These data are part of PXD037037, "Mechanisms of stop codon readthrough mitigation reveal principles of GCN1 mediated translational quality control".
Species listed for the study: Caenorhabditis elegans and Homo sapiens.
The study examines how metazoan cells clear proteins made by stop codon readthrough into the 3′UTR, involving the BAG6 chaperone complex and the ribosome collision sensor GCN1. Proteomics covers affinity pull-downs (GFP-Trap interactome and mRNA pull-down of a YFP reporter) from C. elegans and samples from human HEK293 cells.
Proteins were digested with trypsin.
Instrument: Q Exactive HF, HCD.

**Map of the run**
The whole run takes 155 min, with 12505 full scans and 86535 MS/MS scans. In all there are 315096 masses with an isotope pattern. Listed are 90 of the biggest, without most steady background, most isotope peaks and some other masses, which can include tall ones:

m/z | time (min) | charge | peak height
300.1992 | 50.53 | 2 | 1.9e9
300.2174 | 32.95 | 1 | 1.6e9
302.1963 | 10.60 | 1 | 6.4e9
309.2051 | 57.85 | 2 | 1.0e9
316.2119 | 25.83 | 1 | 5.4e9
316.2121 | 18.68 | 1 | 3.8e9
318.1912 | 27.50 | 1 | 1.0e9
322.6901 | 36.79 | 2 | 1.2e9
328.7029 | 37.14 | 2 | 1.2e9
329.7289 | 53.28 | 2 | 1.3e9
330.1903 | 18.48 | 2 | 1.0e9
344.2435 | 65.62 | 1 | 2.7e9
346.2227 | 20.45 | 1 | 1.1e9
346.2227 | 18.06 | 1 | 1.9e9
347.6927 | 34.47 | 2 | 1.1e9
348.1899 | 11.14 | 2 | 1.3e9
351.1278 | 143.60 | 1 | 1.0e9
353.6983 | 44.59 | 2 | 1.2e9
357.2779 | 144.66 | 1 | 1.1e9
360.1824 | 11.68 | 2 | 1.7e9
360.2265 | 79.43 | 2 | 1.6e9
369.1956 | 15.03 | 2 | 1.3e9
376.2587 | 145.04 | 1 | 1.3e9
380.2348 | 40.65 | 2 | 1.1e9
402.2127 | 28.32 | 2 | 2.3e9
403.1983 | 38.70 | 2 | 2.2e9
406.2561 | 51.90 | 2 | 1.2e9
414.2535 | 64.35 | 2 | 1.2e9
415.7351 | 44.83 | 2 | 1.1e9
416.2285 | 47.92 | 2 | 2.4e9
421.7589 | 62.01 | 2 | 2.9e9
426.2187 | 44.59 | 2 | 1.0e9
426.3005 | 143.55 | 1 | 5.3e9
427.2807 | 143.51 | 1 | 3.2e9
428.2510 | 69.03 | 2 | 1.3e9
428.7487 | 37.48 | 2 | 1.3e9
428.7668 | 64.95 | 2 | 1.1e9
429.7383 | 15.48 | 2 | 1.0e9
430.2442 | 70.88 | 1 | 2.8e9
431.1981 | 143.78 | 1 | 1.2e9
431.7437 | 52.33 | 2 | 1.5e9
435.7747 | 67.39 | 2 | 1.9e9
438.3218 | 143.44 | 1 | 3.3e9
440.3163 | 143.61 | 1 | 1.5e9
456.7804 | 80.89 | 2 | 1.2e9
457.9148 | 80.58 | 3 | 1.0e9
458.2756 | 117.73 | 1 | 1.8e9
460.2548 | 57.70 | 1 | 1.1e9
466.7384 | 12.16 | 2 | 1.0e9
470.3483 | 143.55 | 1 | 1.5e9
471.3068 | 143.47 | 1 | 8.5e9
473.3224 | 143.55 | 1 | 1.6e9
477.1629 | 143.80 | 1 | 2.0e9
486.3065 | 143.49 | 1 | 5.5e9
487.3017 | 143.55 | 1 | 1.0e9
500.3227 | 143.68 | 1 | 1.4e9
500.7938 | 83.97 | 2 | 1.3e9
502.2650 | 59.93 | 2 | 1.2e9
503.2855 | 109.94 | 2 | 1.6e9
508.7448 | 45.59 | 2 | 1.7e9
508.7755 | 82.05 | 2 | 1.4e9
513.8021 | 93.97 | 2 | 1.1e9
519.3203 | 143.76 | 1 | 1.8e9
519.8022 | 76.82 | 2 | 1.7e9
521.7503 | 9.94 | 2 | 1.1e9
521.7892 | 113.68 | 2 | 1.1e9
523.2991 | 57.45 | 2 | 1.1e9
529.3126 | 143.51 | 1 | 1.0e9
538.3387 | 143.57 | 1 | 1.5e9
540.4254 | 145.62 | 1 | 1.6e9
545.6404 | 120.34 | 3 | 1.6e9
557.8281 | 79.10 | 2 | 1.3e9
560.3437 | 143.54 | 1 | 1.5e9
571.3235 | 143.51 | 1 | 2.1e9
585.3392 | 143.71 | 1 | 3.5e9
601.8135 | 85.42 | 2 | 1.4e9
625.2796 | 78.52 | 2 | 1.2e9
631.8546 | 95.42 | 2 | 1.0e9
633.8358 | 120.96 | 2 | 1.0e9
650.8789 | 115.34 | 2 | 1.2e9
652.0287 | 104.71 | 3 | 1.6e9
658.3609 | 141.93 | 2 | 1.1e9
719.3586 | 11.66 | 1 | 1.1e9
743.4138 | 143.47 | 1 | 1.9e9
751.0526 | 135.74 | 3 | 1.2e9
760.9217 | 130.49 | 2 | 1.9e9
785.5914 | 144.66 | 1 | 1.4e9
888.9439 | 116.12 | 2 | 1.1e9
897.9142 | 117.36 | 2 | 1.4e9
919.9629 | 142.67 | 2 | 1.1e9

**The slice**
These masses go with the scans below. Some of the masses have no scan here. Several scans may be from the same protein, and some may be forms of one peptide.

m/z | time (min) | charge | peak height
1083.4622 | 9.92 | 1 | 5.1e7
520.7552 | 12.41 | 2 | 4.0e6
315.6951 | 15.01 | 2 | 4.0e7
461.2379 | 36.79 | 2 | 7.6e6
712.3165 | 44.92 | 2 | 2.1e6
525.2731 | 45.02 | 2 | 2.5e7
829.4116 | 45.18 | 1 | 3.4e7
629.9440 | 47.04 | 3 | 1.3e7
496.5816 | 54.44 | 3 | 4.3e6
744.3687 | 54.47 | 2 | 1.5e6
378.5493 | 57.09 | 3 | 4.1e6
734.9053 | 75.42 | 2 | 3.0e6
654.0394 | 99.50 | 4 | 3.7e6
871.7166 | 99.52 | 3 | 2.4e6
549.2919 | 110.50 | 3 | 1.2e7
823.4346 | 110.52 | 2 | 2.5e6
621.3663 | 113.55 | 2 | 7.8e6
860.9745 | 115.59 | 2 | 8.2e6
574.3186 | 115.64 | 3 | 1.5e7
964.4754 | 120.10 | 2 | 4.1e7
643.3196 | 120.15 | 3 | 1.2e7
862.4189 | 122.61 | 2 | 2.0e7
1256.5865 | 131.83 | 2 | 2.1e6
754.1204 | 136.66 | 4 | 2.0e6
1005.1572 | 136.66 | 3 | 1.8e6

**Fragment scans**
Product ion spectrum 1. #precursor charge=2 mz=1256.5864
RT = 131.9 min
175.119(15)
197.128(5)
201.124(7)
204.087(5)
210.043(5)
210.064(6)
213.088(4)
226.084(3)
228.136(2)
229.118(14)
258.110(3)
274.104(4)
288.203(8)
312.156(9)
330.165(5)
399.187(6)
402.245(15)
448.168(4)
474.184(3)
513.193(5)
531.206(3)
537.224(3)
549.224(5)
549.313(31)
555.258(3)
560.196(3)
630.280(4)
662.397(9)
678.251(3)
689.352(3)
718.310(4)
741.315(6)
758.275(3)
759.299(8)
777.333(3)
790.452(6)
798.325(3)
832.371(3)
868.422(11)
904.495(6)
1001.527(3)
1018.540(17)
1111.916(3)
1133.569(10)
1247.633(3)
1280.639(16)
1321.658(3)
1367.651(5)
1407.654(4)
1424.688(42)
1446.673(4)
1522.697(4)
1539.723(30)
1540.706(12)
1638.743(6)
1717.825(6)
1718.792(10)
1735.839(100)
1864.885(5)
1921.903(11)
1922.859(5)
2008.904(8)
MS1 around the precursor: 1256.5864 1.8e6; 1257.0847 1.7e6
Proposed sequence: VETSSSGEPVDGSFDNNQIFNLR (near certain)
Source protein: Solute carrier family 12 protein B0303.11 (B0303.11, P34261)
Fragment ions: 175.12 is y1, 197.13 is PV internal, 201.12 is a2, 228.14 is NL internal, 229.12 is b2, 274.10 is SGE internal, 288.20 is y2, 312.16 is b3-H2O, 330.17 is b3, 399.19 is b4-H2O, 402.25 is y3, 549.31 is y4, 630.28 is b7-H2O, 662.40 is y5, 777.33 is b8, 790.45 is y6, 868.42 is y15++, 904.50 is y7, 1001.53 is y8-NH3, 1018.54 is y8, 1133.57 is y9, 1280.64 is y10, 1367.65 is y11, 1407.65 is y12-NH3, 1424.69 is y12, 1522.70 is y13-NH3, 1539.72 is y13, 1717.83 is y15-H2O, 1718.79 is y15-NH3, 1735.84 is y15, 1864.89 is y16, 1921.90 is y17

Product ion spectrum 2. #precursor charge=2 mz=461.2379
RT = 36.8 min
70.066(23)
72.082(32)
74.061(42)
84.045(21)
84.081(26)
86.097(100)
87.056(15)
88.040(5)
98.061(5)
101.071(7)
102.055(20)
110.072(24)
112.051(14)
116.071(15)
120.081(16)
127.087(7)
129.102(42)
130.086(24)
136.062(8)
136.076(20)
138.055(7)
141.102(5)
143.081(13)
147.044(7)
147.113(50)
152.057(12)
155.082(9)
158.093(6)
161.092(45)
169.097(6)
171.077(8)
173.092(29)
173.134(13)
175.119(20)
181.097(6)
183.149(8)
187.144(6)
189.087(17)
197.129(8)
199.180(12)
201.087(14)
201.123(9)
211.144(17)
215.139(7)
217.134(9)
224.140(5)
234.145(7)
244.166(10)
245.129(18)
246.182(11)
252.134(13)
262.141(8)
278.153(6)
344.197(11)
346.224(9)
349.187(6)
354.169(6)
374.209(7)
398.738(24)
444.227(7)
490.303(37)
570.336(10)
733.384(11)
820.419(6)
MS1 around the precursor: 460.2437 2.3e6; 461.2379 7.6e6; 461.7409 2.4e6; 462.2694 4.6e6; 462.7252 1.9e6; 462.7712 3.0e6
Proposed sequence: TSNEPFVK (near certain)
Source protein: Probable 26S proteasome non-ATPase regulatory subunit 9 (psmd-9, Q10920)
Fragment ions: 70.07 is immonium P, 72.08 is immonium V, 74.06 is a1, 84.05 is immonium E-H2O, 84.08 is immonium K-NH3, 87.06 is immonium N, 102.06 is immonium E, 120.08 is immonium F, 129.10 is y1-H2O, 130.09 is y1-NH3, 147.11 is y1, 161.09 is a2, 171.08 is b2-H2O, 189.09 is b2, 246.18 is y2, 344.20 is PFV internal, 490.30 is y4, 733.38 is y6, 820.42 is y7

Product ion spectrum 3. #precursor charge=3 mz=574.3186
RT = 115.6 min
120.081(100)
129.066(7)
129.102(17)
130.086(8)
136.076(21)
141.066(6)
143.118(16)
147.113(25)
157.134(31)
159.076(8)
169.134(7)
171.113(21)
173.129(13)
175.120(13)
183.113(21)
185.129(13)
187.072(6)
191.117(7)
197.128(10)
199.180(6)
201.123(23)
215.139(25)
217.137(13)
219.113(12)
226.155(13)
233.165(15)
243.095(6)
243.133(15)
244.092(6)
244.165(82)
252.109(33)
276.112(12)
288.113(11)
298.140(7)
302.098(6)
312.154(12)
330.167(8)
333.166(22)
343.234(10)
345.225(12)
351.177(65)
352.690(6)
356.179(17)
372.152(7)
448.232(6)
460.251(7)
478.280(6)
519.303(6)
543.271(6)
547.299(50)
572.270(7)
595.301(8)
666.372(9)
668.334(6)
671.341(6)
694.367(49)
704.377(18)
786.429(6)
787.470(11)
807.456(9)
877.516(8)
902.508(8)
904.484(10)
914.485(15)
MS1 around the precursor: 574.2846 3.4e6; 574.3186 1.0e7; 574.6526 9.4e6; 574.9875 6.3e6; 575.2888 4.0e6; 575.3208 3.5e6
Proposed sequence: HNVPVFIGAQDSLVPK (near certain)
Source protein: Inosine/uridine-preferring nucleoside hydrolase domain-containing protein (CELE_F13H8.3, Q19431)
Fragment ions: 120.08 is immonium F, 129.07 is GA internal, 129.10 is y1-H2O, 130.09 is y1-NH3, 143.12 is IG-CO internal, 147.11 is y1, 169.13 is VP-CO internal, 171.11 is IG internal, 173.13 is SL-CO internal, 183.11 is SL-H2O internal, 197.13 is VP internal, 201.12 is SL internal, 226.16 is y2-H2O, 244.09 is QD internal, 244.17 is y2, 252.11 is b2, 333.17 is b3-H2O, 343.23 is y3, 351.18 is b3, 372.15 is GAQD internal, 448.23 is b4, 519.30 is a5, 547.30 is b5, 666.37 is a6, 694.37 is b6, 786.43 is y7, 807.46 is b7

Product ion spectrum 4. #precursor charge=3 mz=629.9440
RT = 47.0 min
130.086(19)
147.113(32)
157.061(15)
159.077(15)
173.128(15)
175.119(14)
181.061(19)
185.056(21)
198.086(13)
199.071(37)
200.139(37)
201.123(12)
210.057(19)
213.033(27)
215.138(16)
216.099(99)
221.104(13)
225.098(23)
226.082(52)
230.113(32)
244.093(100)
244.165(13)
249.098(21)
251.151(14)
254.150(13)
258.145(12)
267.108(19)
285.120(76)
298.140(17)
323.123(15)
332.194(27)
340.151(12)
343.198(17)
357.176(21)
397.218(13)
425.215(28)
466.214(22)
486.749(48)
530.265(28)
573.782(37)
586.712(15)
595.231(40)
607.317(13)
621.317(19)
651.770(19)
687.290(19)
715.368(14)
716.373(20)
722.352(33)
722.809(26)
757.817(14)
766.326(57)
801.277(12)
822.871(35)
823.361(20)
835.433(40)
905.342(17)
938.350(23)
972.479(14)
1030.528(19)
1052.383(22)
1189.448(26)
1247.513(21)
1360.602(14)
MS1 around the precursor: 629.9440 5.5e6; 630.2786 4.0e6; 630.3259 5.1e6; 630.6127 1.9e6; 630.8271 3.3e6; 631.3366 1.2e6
Proposed sequence: NELSAAIHNHEEEEHE (near certain)
Source protein: Transmembrane protein (CELE_F13E9.11, K8ESG8)
Fragment ions: 159.08 is SA internal, 216.10 is a2, 226.08 is b2-H2O, 230.11 is SAA internal, 244.09 is b2, 251.15 is IH internal, 267.11 is y2-H2O, 285.12 is y2, 340.15 is b3-NH3, 343.20 is LSAA internal, 357.18 is b3, 586.71 is y9-NH3++, 595.23 is y9++, 651.77 is y10++, 687.29 is y11++, 722.81 is y12++, 757.82 is y13-NH3++, 766.33 is y13++, 822.87 is y14++, 938.35 is y7, 1052.38 is y8, 1189.45 is y9
Probably co-isolated: LSSHIDFQGQK, 2+, precursor 630.33. Ions: 147.11 is y1, 201.12 is b2, 332.19 is y3, 425.22 is b4, 607.32 is y5, 722.35 is y6, 835.43 is y7

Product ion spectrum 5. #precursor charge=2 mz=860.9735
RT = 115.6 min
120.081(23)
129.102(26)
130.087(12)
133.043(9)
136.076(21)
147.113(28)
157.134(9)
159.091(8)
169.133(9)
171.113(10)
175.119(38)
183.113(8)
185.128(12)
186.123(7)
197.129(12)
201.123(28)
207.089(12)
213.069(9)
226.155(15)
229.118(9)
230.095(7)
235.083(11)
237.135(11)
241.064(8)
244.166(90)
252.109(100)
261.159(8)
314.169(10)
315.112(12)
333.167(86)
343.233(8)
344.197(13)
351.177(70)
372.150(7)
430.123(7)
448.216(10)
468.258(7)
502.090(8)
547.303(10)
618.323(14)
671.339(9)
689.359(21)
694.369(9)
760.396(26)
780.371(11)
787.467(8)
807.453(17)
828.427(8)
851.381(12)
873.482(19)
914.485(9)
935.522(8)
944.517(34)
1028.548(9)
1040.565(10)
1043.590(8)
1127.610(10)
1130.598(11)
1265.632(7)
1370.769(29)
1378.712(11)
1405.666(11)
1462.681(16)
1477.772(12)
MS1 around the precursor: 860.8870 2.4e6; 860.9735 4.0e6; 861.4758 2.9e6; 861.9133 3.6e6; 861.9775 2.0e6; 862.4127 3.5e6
The same neutral mass as scan 3, at another charge and at about the same time. Shared peaks include scan 3's b2, b3, b5, b6, b7, y1, y2 and y3.
Proposed sequence: HNVPVFIGAQDSLVPK (near certain)
Source protein: Inosine/uridine-preferring nucleoside hydrolase domain-containing protein (CELE_F13H8.3, Q19431)
Fragment ions: 120.08 is immonium F, 129.10 is y1-H2O, 130.09 is y1-NH3, 147.11 is y1, 169.13 is VP-CO internal, 171.11 is IG internal, 183.11 is SL-H2O internal, 197.13 is VP internal, 201.12 is SL internal, 226.16 is y2-H2O, 235.08 is b2-NH3, 244.17 is y2, 252.11 is b2, 261.16 is FI internal, 333.17 is b3-H2O, 343.23 is y3, 344.20 is PVF internal, 351.18 is b3, 372.15 is GAQD internal, 468.26 is b9++, 547.30 is b5, 694.37 is b6, 807.45 is b7, 914.49 is y9, 1265.63 is b12, 1370.77 is y13, 1378.71 is b13, 1477.77 is b14

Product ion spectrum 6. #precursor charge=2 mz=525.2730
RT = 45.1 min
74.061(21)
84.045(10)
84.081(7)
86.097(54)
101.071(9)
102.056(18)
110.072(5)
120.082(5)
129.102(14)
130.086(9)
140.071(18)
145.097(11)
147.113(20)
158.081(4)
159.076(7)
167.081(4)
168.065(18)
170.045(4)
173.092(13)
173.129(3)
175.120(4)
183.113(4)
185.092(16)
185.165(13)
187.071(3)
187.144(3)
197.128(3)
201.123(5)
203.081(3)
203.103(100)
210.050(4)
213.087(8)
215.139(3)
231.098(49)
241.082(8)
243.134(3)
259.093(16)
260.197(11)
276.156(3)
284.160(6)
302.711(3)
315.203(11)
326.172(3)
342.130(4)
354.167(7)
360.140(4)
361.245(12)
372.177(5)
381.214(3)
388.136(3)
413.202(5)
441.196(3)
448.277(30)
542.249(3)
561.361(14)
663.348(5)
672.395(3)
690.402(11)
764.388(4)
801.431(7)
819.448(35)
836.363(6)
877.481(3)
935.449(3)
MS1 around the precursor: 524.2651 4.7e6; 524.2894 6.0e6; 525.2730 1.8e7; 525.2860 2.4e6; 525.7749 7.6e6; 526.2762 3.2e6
Proposed sequence: TEEEISTLK (near certain)
Source protein: Uncharacterized protein F13E6.1 (F13E6.1, P55326)
Fragment ions: 74.06 is a1, 84.05 is immonium E-H2O, 84.08 is immonium K-NH3, 86.10 is immonium L/I, 102.06 is immonium E, 129.10 is y1-H2O, 130.09 is y1-NH3, 147.11 is y1, 173.13 is IS-CO internal, 183.11 is IS-H2O internal, 187.14 is TL-CO internal, 197.13 is TL-H2O internal, 201.12 is IS internal, 203.10 is a2, 213.09 is b2-H2O, 215.14 is TL internal, 231.10 is b2, 241.08 is EE-H2O internal, 243.13 is EI internal, 259.09 is EE internal, 260.20 is y2, 342.13 is b3-H2O, 354.17 is EEI-H2O internal, 360.14 is b3, 361.25 is y3, 372.18 is EEI internal, 388.14 is EEE internal, 448.28 is y4, 561.36 is y5, 672.40 is y6-H2O, 690.40 is y6, 801.43 is y7-H2O, 819.45 is y7

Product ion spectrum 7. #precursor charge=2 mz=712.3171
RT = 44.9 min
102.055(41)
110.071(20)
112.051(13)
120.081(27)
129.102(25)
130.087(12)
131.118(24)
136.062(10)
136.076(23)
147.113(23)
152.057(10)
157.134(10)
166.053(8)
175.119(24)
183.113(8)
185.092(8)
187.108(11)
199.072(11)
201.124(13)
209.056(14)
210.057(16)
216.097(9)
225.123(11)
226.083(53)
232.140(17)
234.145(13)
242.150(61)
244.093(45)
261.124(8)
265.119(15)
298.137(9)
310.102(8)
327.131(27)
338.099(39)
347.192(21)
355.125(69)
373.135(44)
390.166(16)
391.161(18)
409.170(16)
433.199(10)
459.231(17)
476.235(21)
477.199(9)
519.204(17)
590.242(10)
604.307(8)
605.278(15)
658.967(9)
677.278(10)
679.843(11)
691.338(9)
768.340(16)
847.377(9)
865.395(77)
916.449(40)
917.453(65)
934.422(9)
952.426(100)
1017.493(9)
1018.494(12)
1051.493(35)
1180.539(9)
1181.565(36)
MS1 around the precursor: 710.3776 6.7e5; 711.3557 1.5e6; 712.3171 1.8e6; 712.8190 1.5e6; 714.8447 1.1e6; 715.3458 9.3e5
Proposed sequence: ENEVSPYEEAEK (near certain)
Source protein: Insulin-like receptor (daf-2, Q968Y9)
Fragment ions: 102.06 is a1, 129.10 is y1-H2O, 130.09 is y1-NH3, 136.08 is immonium Y, 147.11 is y1, 185.09 is SP internal, 187.11 is VS internal, 216.10 is a2, 226.08 is b2-H2O, 244.09 is b2, 261.12 is PY internal, 347.19 is y3, 355.13 is b3-H2O, 373.14 is b3, 390.17 is PYE internal, 433.20 is y7++, 476.24 is y4, 477.20 is SPYE internal, 519.20 is PYEE internal, 590.24 is PYEEA internal, 605.28 is y5, 768.34 is y6, 847.38 is y7-H2O, 865.40 is y7, 934.42 is y8-H2O, 952.43 is y8, 1051.49 is y9, 1180.54 is y10

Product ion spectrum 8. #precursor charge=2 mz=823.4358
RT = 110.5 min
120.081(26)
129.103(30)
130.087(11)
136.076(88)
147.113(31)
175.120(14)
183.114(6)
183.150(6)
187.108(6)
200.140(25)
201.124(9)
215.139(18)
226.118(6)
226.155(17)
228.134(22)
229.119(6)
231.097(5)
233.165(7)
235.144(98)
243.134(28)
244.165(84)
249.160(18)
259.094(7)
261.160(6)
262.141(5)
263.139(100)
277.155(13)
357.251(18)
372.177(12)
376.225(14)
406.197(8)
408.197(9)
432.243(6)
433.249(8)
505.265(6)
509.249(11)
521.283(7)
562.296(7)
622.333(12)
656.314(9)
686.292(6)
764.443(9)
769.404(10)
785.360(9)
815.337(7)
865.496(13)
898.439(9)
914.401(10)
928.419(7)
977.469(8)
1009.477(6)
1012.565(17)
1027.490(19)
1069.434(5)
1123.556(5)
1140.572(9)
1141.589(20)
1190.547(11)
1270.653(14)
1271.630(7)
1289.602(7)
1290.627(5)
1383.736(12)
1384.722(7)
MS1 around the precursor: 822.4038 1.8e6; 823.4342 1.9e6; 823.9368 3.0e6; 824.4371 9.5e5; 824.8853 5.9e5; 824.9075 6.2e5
Proposed sequence: VYLEEFTGNHVLPK (near certain)
Source protein: Flavin-containing monooxygenase (fmo-1, G5EDP6)
Fragment ions: 120.08 is immonium F, 129.10 is y1-H2O, 130.09 is y1-NH3, 136.08 is immonium Y, 147.11 is y1, 215.14 is LE-CO internal, 226.16 is y2-H2O, 231.10 is EE-CO internal, 235.14 is a2, 243.13 is LE internal, 244.17 is y2, 249.16 is YL-CO internal, 259.09 is EE internal, 263.14 is b2, 277.16 is YL internal, 357.25 is y3, 372.18 is LEE internal, 376.23 is b3, 406.20 is YLE internal, 408.20 is GNHV internal, 433.25 is y8++, 505.27 is b4, 562.30 is y10-H2O++, 764.44 is y7, 865.50 is y8, 1012.57 is y9, 1141.59 is y10, 1190.55 is b10, 1270.65 is y11, 1289.60 is b11, 1383.74 is y12

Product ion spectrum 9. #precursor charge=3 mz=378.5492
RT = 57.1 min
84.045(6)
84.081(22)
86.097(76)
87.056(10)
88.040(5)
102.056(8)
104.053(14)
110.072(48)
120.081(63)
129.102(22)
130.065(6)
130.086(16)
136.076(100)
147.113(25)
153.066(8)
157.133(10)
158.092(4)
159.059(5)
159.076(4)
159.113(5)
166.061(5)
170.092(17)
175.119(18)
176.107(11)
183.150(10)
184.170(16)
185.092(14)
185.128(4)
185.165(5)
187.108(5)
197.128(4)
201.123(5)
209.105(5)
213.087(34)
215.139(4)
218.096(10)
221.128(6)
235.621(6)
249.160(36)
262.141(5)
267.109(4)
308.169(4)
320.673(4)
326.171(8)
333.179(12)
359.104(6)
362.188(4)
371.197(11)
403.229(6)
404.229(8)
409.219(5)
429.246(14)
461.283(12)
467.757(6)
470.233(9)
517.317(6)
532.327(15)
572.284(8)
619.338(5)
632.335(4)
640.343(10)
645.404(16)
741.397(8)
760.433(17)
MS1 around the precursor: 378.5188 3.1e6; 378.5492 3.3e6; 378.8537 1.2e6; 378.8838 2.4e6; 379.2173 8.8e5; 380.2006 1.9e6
Proposed sequence: YLPDLATGRK (near certain)
Source protein: Very long-chain specific acyl-CoA dehydrogenase, mitochondrial (acdh-12, Q19057)
Fragment ions: 84.08 is immonium K-NH3, 86.10 is immonium L/I, 88.04 is immonium D, 129.10 is y1-H2O, 130.09 is y1-NH3, 136.08 is immonium Y, 147.11 is y1, 249.16 is a2, 326.17 is LPD internal, 429.25 is y8++, 461.28 is y4, 645.40 is y6, 760.43 is y7

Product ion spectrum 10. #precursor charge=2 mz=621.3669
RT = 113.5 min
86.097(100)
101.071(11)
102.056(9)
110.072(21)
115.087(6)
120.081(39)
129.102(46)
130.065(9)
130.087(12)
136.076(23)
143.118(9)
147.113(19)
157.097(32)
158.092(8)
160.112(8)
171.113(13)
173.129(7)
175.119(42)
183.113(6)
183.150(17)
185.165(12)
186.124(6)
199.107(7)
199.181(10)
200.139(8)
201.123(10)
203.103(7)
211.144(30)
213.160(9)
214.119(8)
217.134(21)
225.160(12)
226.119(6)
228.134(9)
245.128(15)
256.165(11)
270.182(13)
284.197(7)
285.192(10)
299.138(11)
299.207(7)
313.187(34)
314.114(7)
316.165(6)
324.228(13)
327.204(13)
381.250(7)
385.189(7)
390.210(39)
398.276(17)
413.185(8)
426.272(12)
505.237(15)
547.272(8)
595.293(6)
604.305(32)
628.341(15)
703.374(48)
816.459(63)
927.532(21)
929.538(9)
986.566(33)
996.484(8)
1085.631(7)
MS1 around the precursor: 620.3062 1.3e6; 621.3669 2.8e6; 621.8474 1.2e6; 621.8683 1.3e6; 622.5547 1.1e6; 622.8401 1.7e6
Proposed sequence: GVVGIIVVDSAGR (near certain)
Source protein: Dynein light chain roadblock (dyrb-1, Q22752)
Fragment ions: 86.10 is immonium L/I, 129.10 is a2, 143.12 is GI-CO internal, 157.10 is b2, 158.09 is y1-NH3, 171.11 is GI internal, 175.12 is y1, 185.17 is IV-CO internal, 213.16 is IV internal, 256.17 is b3, 270.18 is VGI internal, 284.20 is GII internal, 285.19 is a4, 313.19 is b4, 390.21 is y4, 398.28 is a5, 426.27 is b5, 505.24 is y5, 604.31 is y6, 703.37 is y7, 816.46 is y8, 929.54 is y9, 986.57 is y10, 1085.63 is y11

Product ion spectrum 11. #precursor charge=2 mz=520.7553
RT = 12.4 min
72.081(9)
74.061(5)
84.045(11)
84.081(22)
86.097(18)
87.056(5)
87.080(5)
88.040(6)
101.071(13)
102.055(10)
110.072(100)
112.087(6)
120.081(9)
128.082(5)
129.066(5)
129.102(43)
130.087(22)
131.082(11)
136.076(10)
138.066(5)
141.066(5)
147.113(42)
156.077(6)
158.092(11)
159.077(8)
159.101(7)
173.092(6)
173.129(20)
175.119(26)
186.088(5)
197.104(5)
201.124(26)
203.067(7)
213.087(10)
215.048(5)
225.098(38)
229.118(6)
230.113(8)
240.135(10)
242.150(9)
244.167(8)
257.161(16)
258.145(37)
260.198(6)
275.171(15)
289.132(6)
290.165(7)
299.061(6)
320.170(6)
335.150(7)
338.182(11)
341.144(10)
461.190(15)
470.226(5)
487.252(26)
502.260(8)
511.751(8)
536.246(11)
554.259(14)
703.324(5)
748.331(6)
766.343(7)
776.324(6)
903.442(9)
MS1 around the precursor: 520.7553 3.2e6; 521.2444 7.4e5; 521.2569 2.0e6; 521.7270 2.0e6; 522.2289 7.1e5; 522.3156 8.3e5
Proposed sequence: HSISEPDQK (near certain)
Source protein: Solute carrier family 12 protein B0303.11 (B0303.11, P34261)
Fragment ions: 84.05 is immonium E-H2O, 84.08 is immonium K-NH3, 86.10 is immonium L/I, 88.04 is immonium D, 101.07 is immonium Q, 102.06 is immonium E, 110.07 is immonium H, 129.10 is y1-H2O, 130.09 is y1-NH3, 147.11 is y1, 173.13 is SI-CO internal, 197.10 is a2, 201.12 is SI internal, 213.09 is PD internal, 225.10 is b2, 257.16 is y2-H2O, 258.15 is y2-NH3, 275.17 is y2, 320.17 is b3-H2O, 338.18 is b3, 341.14 is PDQ internal, 470.23 is y4-NH3, 487.25 is y4, 511.75 is precursor-H2O++, 536.25 is b5-H2O, 554.26 is b5, 703.32 is y6, 748.33 is b7-H2O, 766.34 is b7, 903.44 is y8

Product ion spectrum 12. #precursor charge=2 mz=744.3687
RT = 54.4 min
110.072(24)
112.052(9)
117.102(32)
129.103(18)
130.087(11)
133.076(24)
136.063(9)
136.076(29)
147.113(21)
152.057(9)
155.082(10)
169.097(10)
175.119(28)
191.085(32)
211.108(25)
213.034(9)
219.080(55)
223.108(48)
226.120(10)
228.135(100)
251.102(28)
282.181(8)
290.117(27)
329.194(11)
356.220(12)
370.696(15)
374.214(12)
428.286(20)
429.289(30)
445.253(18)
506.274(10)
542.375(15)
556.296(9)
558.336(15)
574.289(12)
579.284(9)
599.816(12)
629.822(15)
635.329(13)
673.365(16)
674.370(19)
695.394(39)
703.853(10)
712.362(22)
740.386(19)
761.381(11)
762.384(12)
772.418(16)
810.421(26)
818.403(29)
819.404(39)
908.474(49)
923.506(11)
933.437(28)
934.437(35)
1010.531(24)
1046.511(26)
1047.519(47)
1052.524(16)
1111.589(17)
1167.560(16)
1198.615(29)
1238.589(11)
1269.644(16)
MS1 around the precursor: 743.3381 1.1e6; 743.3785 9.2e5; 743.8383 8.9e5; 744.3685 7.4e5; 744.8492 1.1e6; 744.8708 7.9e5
Proposed sequence: M[Oxidation]AASTSIDHLAGAAR (near certain)
Source protein: Uncharacterized protein F13E6.1 (F13E6.1, P55326)
Fragment ions: 110.07 is immonium H, 155.08 is b2-CH4SO, 175.12 is y1, 191.09 is a2, 219.08 is b2, 226.12 is b3-CH4SO, 290.12 is b3, 374.21 is y4, 445.25 is y5, 556.30 is y11++, 558.34 is y6, 599.82 is y12++, 635.33 is y13++, 695.39 is y7, 810.42 is y8, 923.51 is y9, 1010.53 is y10, 1111.59 is y11, 1198.62 is y12, 1269.64 is y13
Probably co-isolated: SYADGSPAPHSFPR, 2+, precursor 744.85. Ions: 251.10 is b2, 506.27 is y4, 740.39 is y6, 908.47 is y8, 1052.52 is y10, 1167.56 is y11, 1238.59 is y12

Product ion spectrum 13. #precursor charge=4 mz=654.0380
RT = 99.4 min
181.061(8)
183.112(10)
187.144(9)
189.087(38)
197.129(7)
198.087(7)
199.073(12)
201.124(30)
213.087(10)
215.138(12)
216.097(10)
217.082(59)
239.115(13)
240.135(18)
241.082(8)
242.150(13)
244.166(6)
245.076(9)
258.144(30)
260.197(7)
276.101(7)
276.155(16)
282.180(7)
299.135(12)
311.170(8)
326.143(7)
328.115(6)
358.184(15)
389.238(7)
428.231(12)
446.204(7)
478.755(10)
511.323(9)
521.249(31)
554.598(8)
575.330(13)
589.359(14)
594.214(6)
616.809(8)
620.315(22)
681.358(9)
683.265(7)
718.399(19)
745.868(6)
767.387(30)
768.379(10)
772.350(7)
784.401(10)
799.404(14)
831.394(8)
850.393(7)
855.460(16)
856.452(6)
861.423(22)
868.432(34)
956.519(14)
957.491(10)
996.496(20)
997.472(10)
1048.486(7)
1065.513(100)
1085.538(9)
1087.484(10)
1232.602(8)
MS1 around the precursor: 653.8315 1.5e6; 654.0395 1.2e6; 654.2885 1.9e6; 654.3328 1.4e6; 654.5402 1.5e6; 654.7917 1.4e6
Proposed sequence: TDEEDTHAM[Oxidation]STFFETHESLLEK (very likely)
Source protein: Probable Hsp90 co-chaperone cdc37 (cdc-37, O02108)
Fragment ions: 189.09 is a2, 199.07 is b2-H2O, 217.08 is b2, 258.14 is y2-H2O, 276.16 is y2, 328.12 is b3-H2O, 389.24 is y3, 428.23 is y7++, 478.76 is y8++, 589.36 is y5, 616.81 is y10++, 718.40 is y6, 855.46 is y7, 956.52 is y8, 1085.54 is y9, 1232.60 is y10

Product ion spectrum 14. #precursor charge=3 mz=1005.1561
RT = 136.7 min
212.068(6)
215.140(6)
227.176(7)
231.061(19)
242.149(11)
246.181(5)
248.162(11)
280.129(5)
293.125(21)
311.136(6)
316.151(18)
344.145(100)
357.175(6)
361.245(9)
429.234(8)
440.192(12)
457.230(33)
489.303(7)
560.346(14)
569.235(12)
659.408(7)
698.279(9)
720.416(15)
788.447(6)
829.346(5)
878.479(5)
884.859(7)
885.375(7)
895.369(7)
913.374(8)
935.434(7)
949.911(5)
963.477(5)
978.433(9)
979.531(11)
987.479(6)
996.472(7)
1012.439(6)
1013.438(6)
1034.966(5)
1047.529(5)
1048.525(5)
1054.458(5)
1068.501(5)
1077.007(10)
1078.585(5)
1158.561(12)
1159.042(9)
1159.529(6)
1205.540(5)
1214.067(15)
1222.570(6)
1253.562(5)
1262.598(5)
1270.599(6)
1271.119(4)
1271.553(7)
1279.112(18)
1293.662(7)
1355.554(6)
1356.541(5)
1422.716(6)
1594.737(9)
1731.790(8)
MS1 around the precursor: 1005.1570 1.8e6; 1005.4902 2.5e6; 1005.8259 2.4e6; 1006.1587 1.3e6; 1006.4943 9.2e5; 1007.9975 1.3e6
Proposed sequence: DDLIIQYGNLHHGNFNDMQEVAQITK (near certain)
Source protein: Probable 26S proteasome non-ATPase regulatory subunit 9 (psmd-9, Q10920)
Fragment ions: 215.14 is IT internal, 227.18 is LI internal, 231.06 is b2, 242.15 is IQ internal, 248.16 is y2, 316.15 is a3, 344.15 is b3, 357.18 is QEV internal, 361.25 is y3, 429.23 is a4, 457.23 is b4, 489.30 is y4, 560.35 is y5, 659.41 is y6, 788.45 is y7, 1068.50 is y19-NH3++, 1077.01 is y19++, 1158.56 is y20++, 1214.07 is y21-NH3++, 1222.57 is y21++, 1270.60 is y22-NH3++, 1279.11 is y22++, 1594.74 is y14, 1731.79 is y15

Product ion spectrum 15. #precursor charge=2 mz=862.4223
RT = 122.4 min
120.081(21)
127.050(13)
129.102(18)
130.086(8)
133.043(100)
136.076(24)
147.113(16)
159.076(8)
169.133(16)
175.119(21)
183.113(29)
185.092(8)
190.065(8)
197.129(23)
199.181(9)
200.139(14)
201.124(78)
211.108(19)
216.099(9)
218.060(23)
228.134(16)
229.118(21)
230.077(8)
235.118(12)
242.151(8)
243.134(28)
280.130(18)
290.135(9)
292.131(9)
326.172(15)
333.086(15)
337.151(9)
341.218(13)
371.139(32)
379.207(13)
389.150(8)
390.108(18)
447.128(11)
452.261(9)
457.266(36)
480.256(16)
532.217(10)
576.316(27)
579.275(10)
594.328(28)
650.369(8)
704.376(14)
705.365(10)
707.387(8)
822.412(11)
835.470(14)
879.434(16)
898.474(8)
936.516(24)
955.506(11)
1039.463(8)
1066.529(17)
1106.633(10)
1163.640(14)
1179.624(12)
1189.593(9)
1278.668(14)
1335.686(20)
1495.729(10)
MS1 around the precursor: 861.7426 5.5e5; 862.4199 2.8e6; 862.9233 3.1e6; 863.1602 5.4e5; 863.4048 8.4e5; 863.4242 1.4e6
Proposed sequence: EVC[Carbamidomethyl]GN[Deamidated]GGLTLQHPVEL (near certain)
Source protein: Very long-chain specific acyl-CoA dehydrogenase, mitochondrial (acdh-12, Q19057)
Fragment ions: 133.04 is immonium C(cam), 201.12 is a2, 211.11 is b2-H2O, 228.13 is GGL internal, 229.12 is b2, 230.08 is GN[Deamidated]G internal, 243.13 is y2-H2O, 326.17 is PVE internal, 333.09 is C[Carbamidomethyl]GN[Deamidated] internal, 371.14 is b3-H2O, 379.21 is LQH internal, 389.15 is b3, 390.11 is C[Carbamidomethyl]GN[Deamidated]G internal, 457.27 is y4, 480.26 is TLQH internal, 576.32 is y5-H2O, 594.33 is y5, 704.38 is y6-H2O, 705.37 is y6-NH3, 835.47 is y7, 936.52 is y8, 1106.63 is y10, 1163.64 is y11, 1278.67 is y12, 1335.69 is y13, 1495.73 is y14

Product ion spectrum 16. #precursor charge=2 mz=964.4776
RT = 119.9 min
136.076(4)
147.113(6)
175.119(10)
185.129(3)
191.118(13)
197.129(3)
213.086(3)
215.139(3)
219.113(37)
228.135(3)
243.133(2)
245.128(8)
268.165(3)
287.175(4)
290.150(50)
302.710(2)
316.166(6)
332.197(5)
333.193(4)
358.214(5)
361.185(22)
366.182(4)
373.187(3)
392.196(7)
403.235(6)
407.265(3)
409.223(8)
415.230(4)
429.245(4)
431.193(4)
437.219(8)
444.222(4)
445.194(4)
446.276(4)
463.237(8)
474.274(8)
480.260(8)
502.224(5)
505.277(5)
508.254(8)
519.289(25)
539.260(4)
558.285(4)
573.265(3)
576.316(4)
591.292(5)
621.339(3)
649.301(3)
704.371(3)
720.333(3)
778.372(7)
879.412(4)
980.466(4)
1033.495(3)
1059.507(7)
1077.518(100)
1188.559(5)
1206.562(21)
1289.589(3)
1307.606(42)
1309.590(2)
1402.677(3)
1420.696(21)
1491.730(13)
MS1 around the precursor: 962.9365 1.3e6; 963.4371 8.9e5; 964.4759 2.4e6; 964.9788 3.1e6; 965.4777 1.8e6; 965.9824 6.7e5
Proposed sequence: FAAFALTEPTTGSDASSVR (near certain)
Source protein: Very long-chain specific acyl-CoA dehydrogenase, mitochondrial (acdh-12, Q19057)
Fragment ions: 175.12 is y1, 185.13 is AL internal, 191.12 is a2, 197.13 is LT-H2O internal, 215.14 is LT internal, 219.11 is b2, 290.15 is b3, 332.20 is FAL internal, 361.19 is AAFA internal, 403.24 is AFAL internal, 409.22 is a4, 437.22 is b4, 480.26 is a5, 508.25 is b5, 519.29 is y5, 539.26 is y11++, 621.34 is b6, 704.37 is b7-H2O, 778.37 is y8, 879.41 is y9, 980.47 is y10, 1059.51 is y11-H2O, 1077.52 is y11, 1188.56 is y12-H2O, 1206.56 is y12, 1289.59 is y13-H2O, 1307.61 is y13, 1402.68 is y14-H2O, 1420.70 is y14, 1491.73 is y15

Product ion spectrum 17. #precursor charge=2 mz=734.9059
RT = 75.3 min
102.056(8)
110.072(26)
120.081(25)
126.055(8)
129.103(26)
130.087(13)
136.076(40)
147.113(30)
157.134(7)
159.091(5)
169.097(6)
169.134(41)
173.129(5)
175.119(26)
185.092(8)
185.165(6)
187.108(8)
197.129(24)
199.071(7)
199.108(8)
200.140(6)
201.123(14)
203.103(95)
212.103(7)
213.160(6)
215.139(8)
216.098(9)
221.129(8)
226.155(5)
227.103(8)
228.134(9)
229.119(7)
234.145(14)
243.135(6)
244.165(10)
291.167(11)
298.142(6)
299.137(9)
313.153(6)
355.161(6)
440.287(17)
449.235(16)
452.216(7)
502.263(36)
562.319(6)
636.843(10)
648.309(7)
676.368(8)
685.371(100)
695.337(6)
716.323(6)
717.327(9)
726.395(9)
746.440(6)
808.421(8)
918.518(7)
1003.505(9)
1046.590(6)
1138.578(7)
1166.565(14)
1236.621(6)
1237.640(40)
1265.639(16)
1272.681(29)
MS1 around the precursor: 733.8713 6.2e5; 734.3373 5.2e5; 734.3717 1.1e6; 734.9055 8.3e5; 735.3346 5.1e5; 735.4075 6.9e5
Proposed sequence: VPPEQTAALISQSK (near certain)
Source protein: Transmembrane protein (CELE_F13E9.11, K8ESG8)
Fragment ions: 102.06 is immonium E, 129.10 is y1-H2O, 130.09 is y1-NH3, 147.11 is y1, 169.13 is a2, 197.13 is b2, 234.15 is y2, 355.16 is PEQ internal, 449.24 is y4, 452.22 is PPEQ internal, 562.32 is y5, 636.84 is y12++, 676.37 is y13-H2O++, 685.37 is y13++, 726.40 is precursor-NH3++, 746.44 is y7, 918.52 is y9, 1046.59 is y10, 1272.68 is y12

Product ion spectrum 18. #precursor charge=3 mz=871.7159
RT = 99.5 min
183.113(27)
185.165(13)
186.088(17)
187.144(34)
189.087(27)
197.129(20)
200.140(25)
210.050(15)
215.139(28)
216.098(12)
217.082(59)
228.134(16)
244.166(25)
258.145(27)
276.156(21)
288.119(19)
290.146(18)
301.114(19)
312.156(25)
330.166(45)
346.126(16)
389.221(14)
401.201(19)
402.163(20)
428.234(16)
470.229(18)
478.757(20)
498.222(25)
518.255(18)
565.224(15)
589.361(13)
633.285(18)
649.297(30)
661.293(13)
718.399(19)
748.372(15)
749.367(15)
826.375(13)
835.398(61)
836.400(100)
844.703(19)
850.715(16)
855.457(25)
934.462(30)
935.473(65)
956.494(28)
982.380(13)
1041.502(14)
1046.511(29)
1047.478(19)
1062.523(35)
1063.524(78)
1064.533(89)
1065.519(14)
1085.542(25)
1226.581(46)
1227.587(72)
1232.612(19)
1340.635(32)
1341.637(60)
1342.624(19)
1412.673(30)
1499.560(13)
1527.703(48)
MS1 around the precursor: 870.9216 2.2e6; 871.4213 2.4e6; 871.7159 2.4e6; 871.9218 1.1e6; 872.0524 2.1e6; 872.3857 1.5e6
The same neutral mass as scan 13, in a different charge state and at about the same time. Recurring here: scan 13's y2, y5, y6, y7, y7++, y8++, y9 and y10.
Proposed sequence: TDEEDTHAM[Oxidation]STFFETHESLLEK (very likely)
Source protein: Probable Hsp90 co-chaperone cdc37 (cdc-37, O02108)
Fragment ions: 189.09 is a2, 217.08 is b2, 258.15 is y2-H2O, 276.16 is y2, 346.13 is b3, 428.23 is y7++, 478.76 is y8++, 589.36 is y5, 718.40 is y6, 855.46 is y7, 956.49 is y8, 982.38 is b9-CH4SO, 1085.54 is y9, 1232.61 is y10
Probably co-isolated: ITDANYQVSVMEVDR, 2+, precursor 870.42. Ions: 215.14 is b2, 290.15 is y2, 330.17 is b3, 401.20 is b4, 518.26 is y4, 649.30 is y5, 748.37 is y6, 835.40 is y7, 934.46 is y8, 1062.52 is y9

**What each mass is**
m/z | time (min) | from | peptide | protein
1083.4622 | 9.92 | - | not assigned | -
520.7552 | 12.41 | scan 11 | HSISEPDQK | B0303.11
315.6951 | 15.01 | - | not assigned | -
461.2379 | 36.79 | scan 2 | TSNEPFVK | psmd-9
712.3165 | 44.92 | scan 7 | ENEVSPYEEAEK | daf-2
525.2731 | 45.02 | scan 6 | TEEEISTLK | F13E6.1
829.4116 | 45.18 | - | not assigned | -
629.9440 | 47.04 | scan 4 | NELSAAIHNHEEEEHE | Transmembrane protein (K8ESG8)
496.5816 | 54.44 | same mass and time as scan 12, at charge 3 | M[Oxidation]AASTSIDHLAGAAR | F13E6.1
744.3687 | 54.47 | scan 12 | M[Oxidation]AASTSIDHLAGAAR | F13E6.1
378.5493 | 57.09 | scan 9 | YLPDLATGRK | acdh-12
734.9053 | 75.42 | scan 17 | VPPEQTAALISQSK | Transmembrane protein (K8ESG8)
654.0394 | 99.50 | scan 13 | TDEEDTHAM[Oxidation]STFFETHESLLEK | cdc-37
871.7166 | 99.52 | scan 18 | TDEEDTHAM[Oxidation]STFFETHESLLEK | cdc-37
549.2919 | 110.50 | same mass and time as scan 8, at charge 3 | VYLEEFTGNHVLPK | fmo-1
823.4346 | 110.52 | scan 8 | VYLEEFTGNHVLPK | fmo-1
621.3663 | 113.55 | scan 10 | GVVGIIVVDSAGR | dyrb-1
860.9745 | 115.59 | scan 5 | HNVPVFIGAQDSLVPK | Inosine/uridine-preferring nucleoside hydrolase domain-containing protein (Q19431)
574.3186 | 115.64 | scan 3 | HNVPVFIGAQDSLVPK | Inosine/uridine-preferring nucleoside hydrolase domain-containing protein (Q19431)
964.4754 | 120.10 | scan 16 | FAAFALTEPTTGSDASSVR | acdh-12
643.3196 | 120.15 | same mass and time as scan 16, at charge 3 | FAAFALTEPTTGSDASSVR | acdh-12
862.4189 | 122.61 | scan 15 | EVC[Carbamidomethyl]GN[Deamidated]GGLTLQHPVEL | acdh-12
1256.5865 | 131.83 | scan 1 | VETSSSGEPVDGSFDNNQIFNLR | B0303.11
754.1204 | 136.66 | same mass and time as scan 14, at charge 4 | DDLIIQYGNLHHGNFNDMQEVAQITK | psmd-9
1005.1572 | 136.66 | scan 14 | DDLIIQYGNLHHGNFNDMQEVAQITK | psmd-9

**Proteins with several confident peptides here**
- Scans 1 and 11: 2 peptides of Solute carrier family 12 protein B0303.11 (B0303.11, P34261). These scans cover residues 715-723 and 834-856 of its 927 residues.
- Scans 2 and 14: 2 peptides of Probable 26S proteasome non-ATPase regulatory subunit 9 (psmd-9, Q10920). These scans cover residues 102-109 and 127-152 of its 197 residues.
- Scans 4 and 17: 2 peptides of Transmembrane protein (CELE_F13E9.11, K8ESG8). These scans cover residues 47-60 and 369-384 of its 384 residues.
- Scans 6 and 12: 2 peptides of Uncharacterized protein F13E6.1 (F13E6.1, P55326). These scans cover residues 71-79 and 164-178 of its 195 residues.
- Scans 9, 15 and 16: 3 peptides of Very long-chain specific acyl-CoA dehydrogenase, mitochondrial (acdh-12, Q19057). These scans cover residues 170-198 and 598-613 of its 613 residues.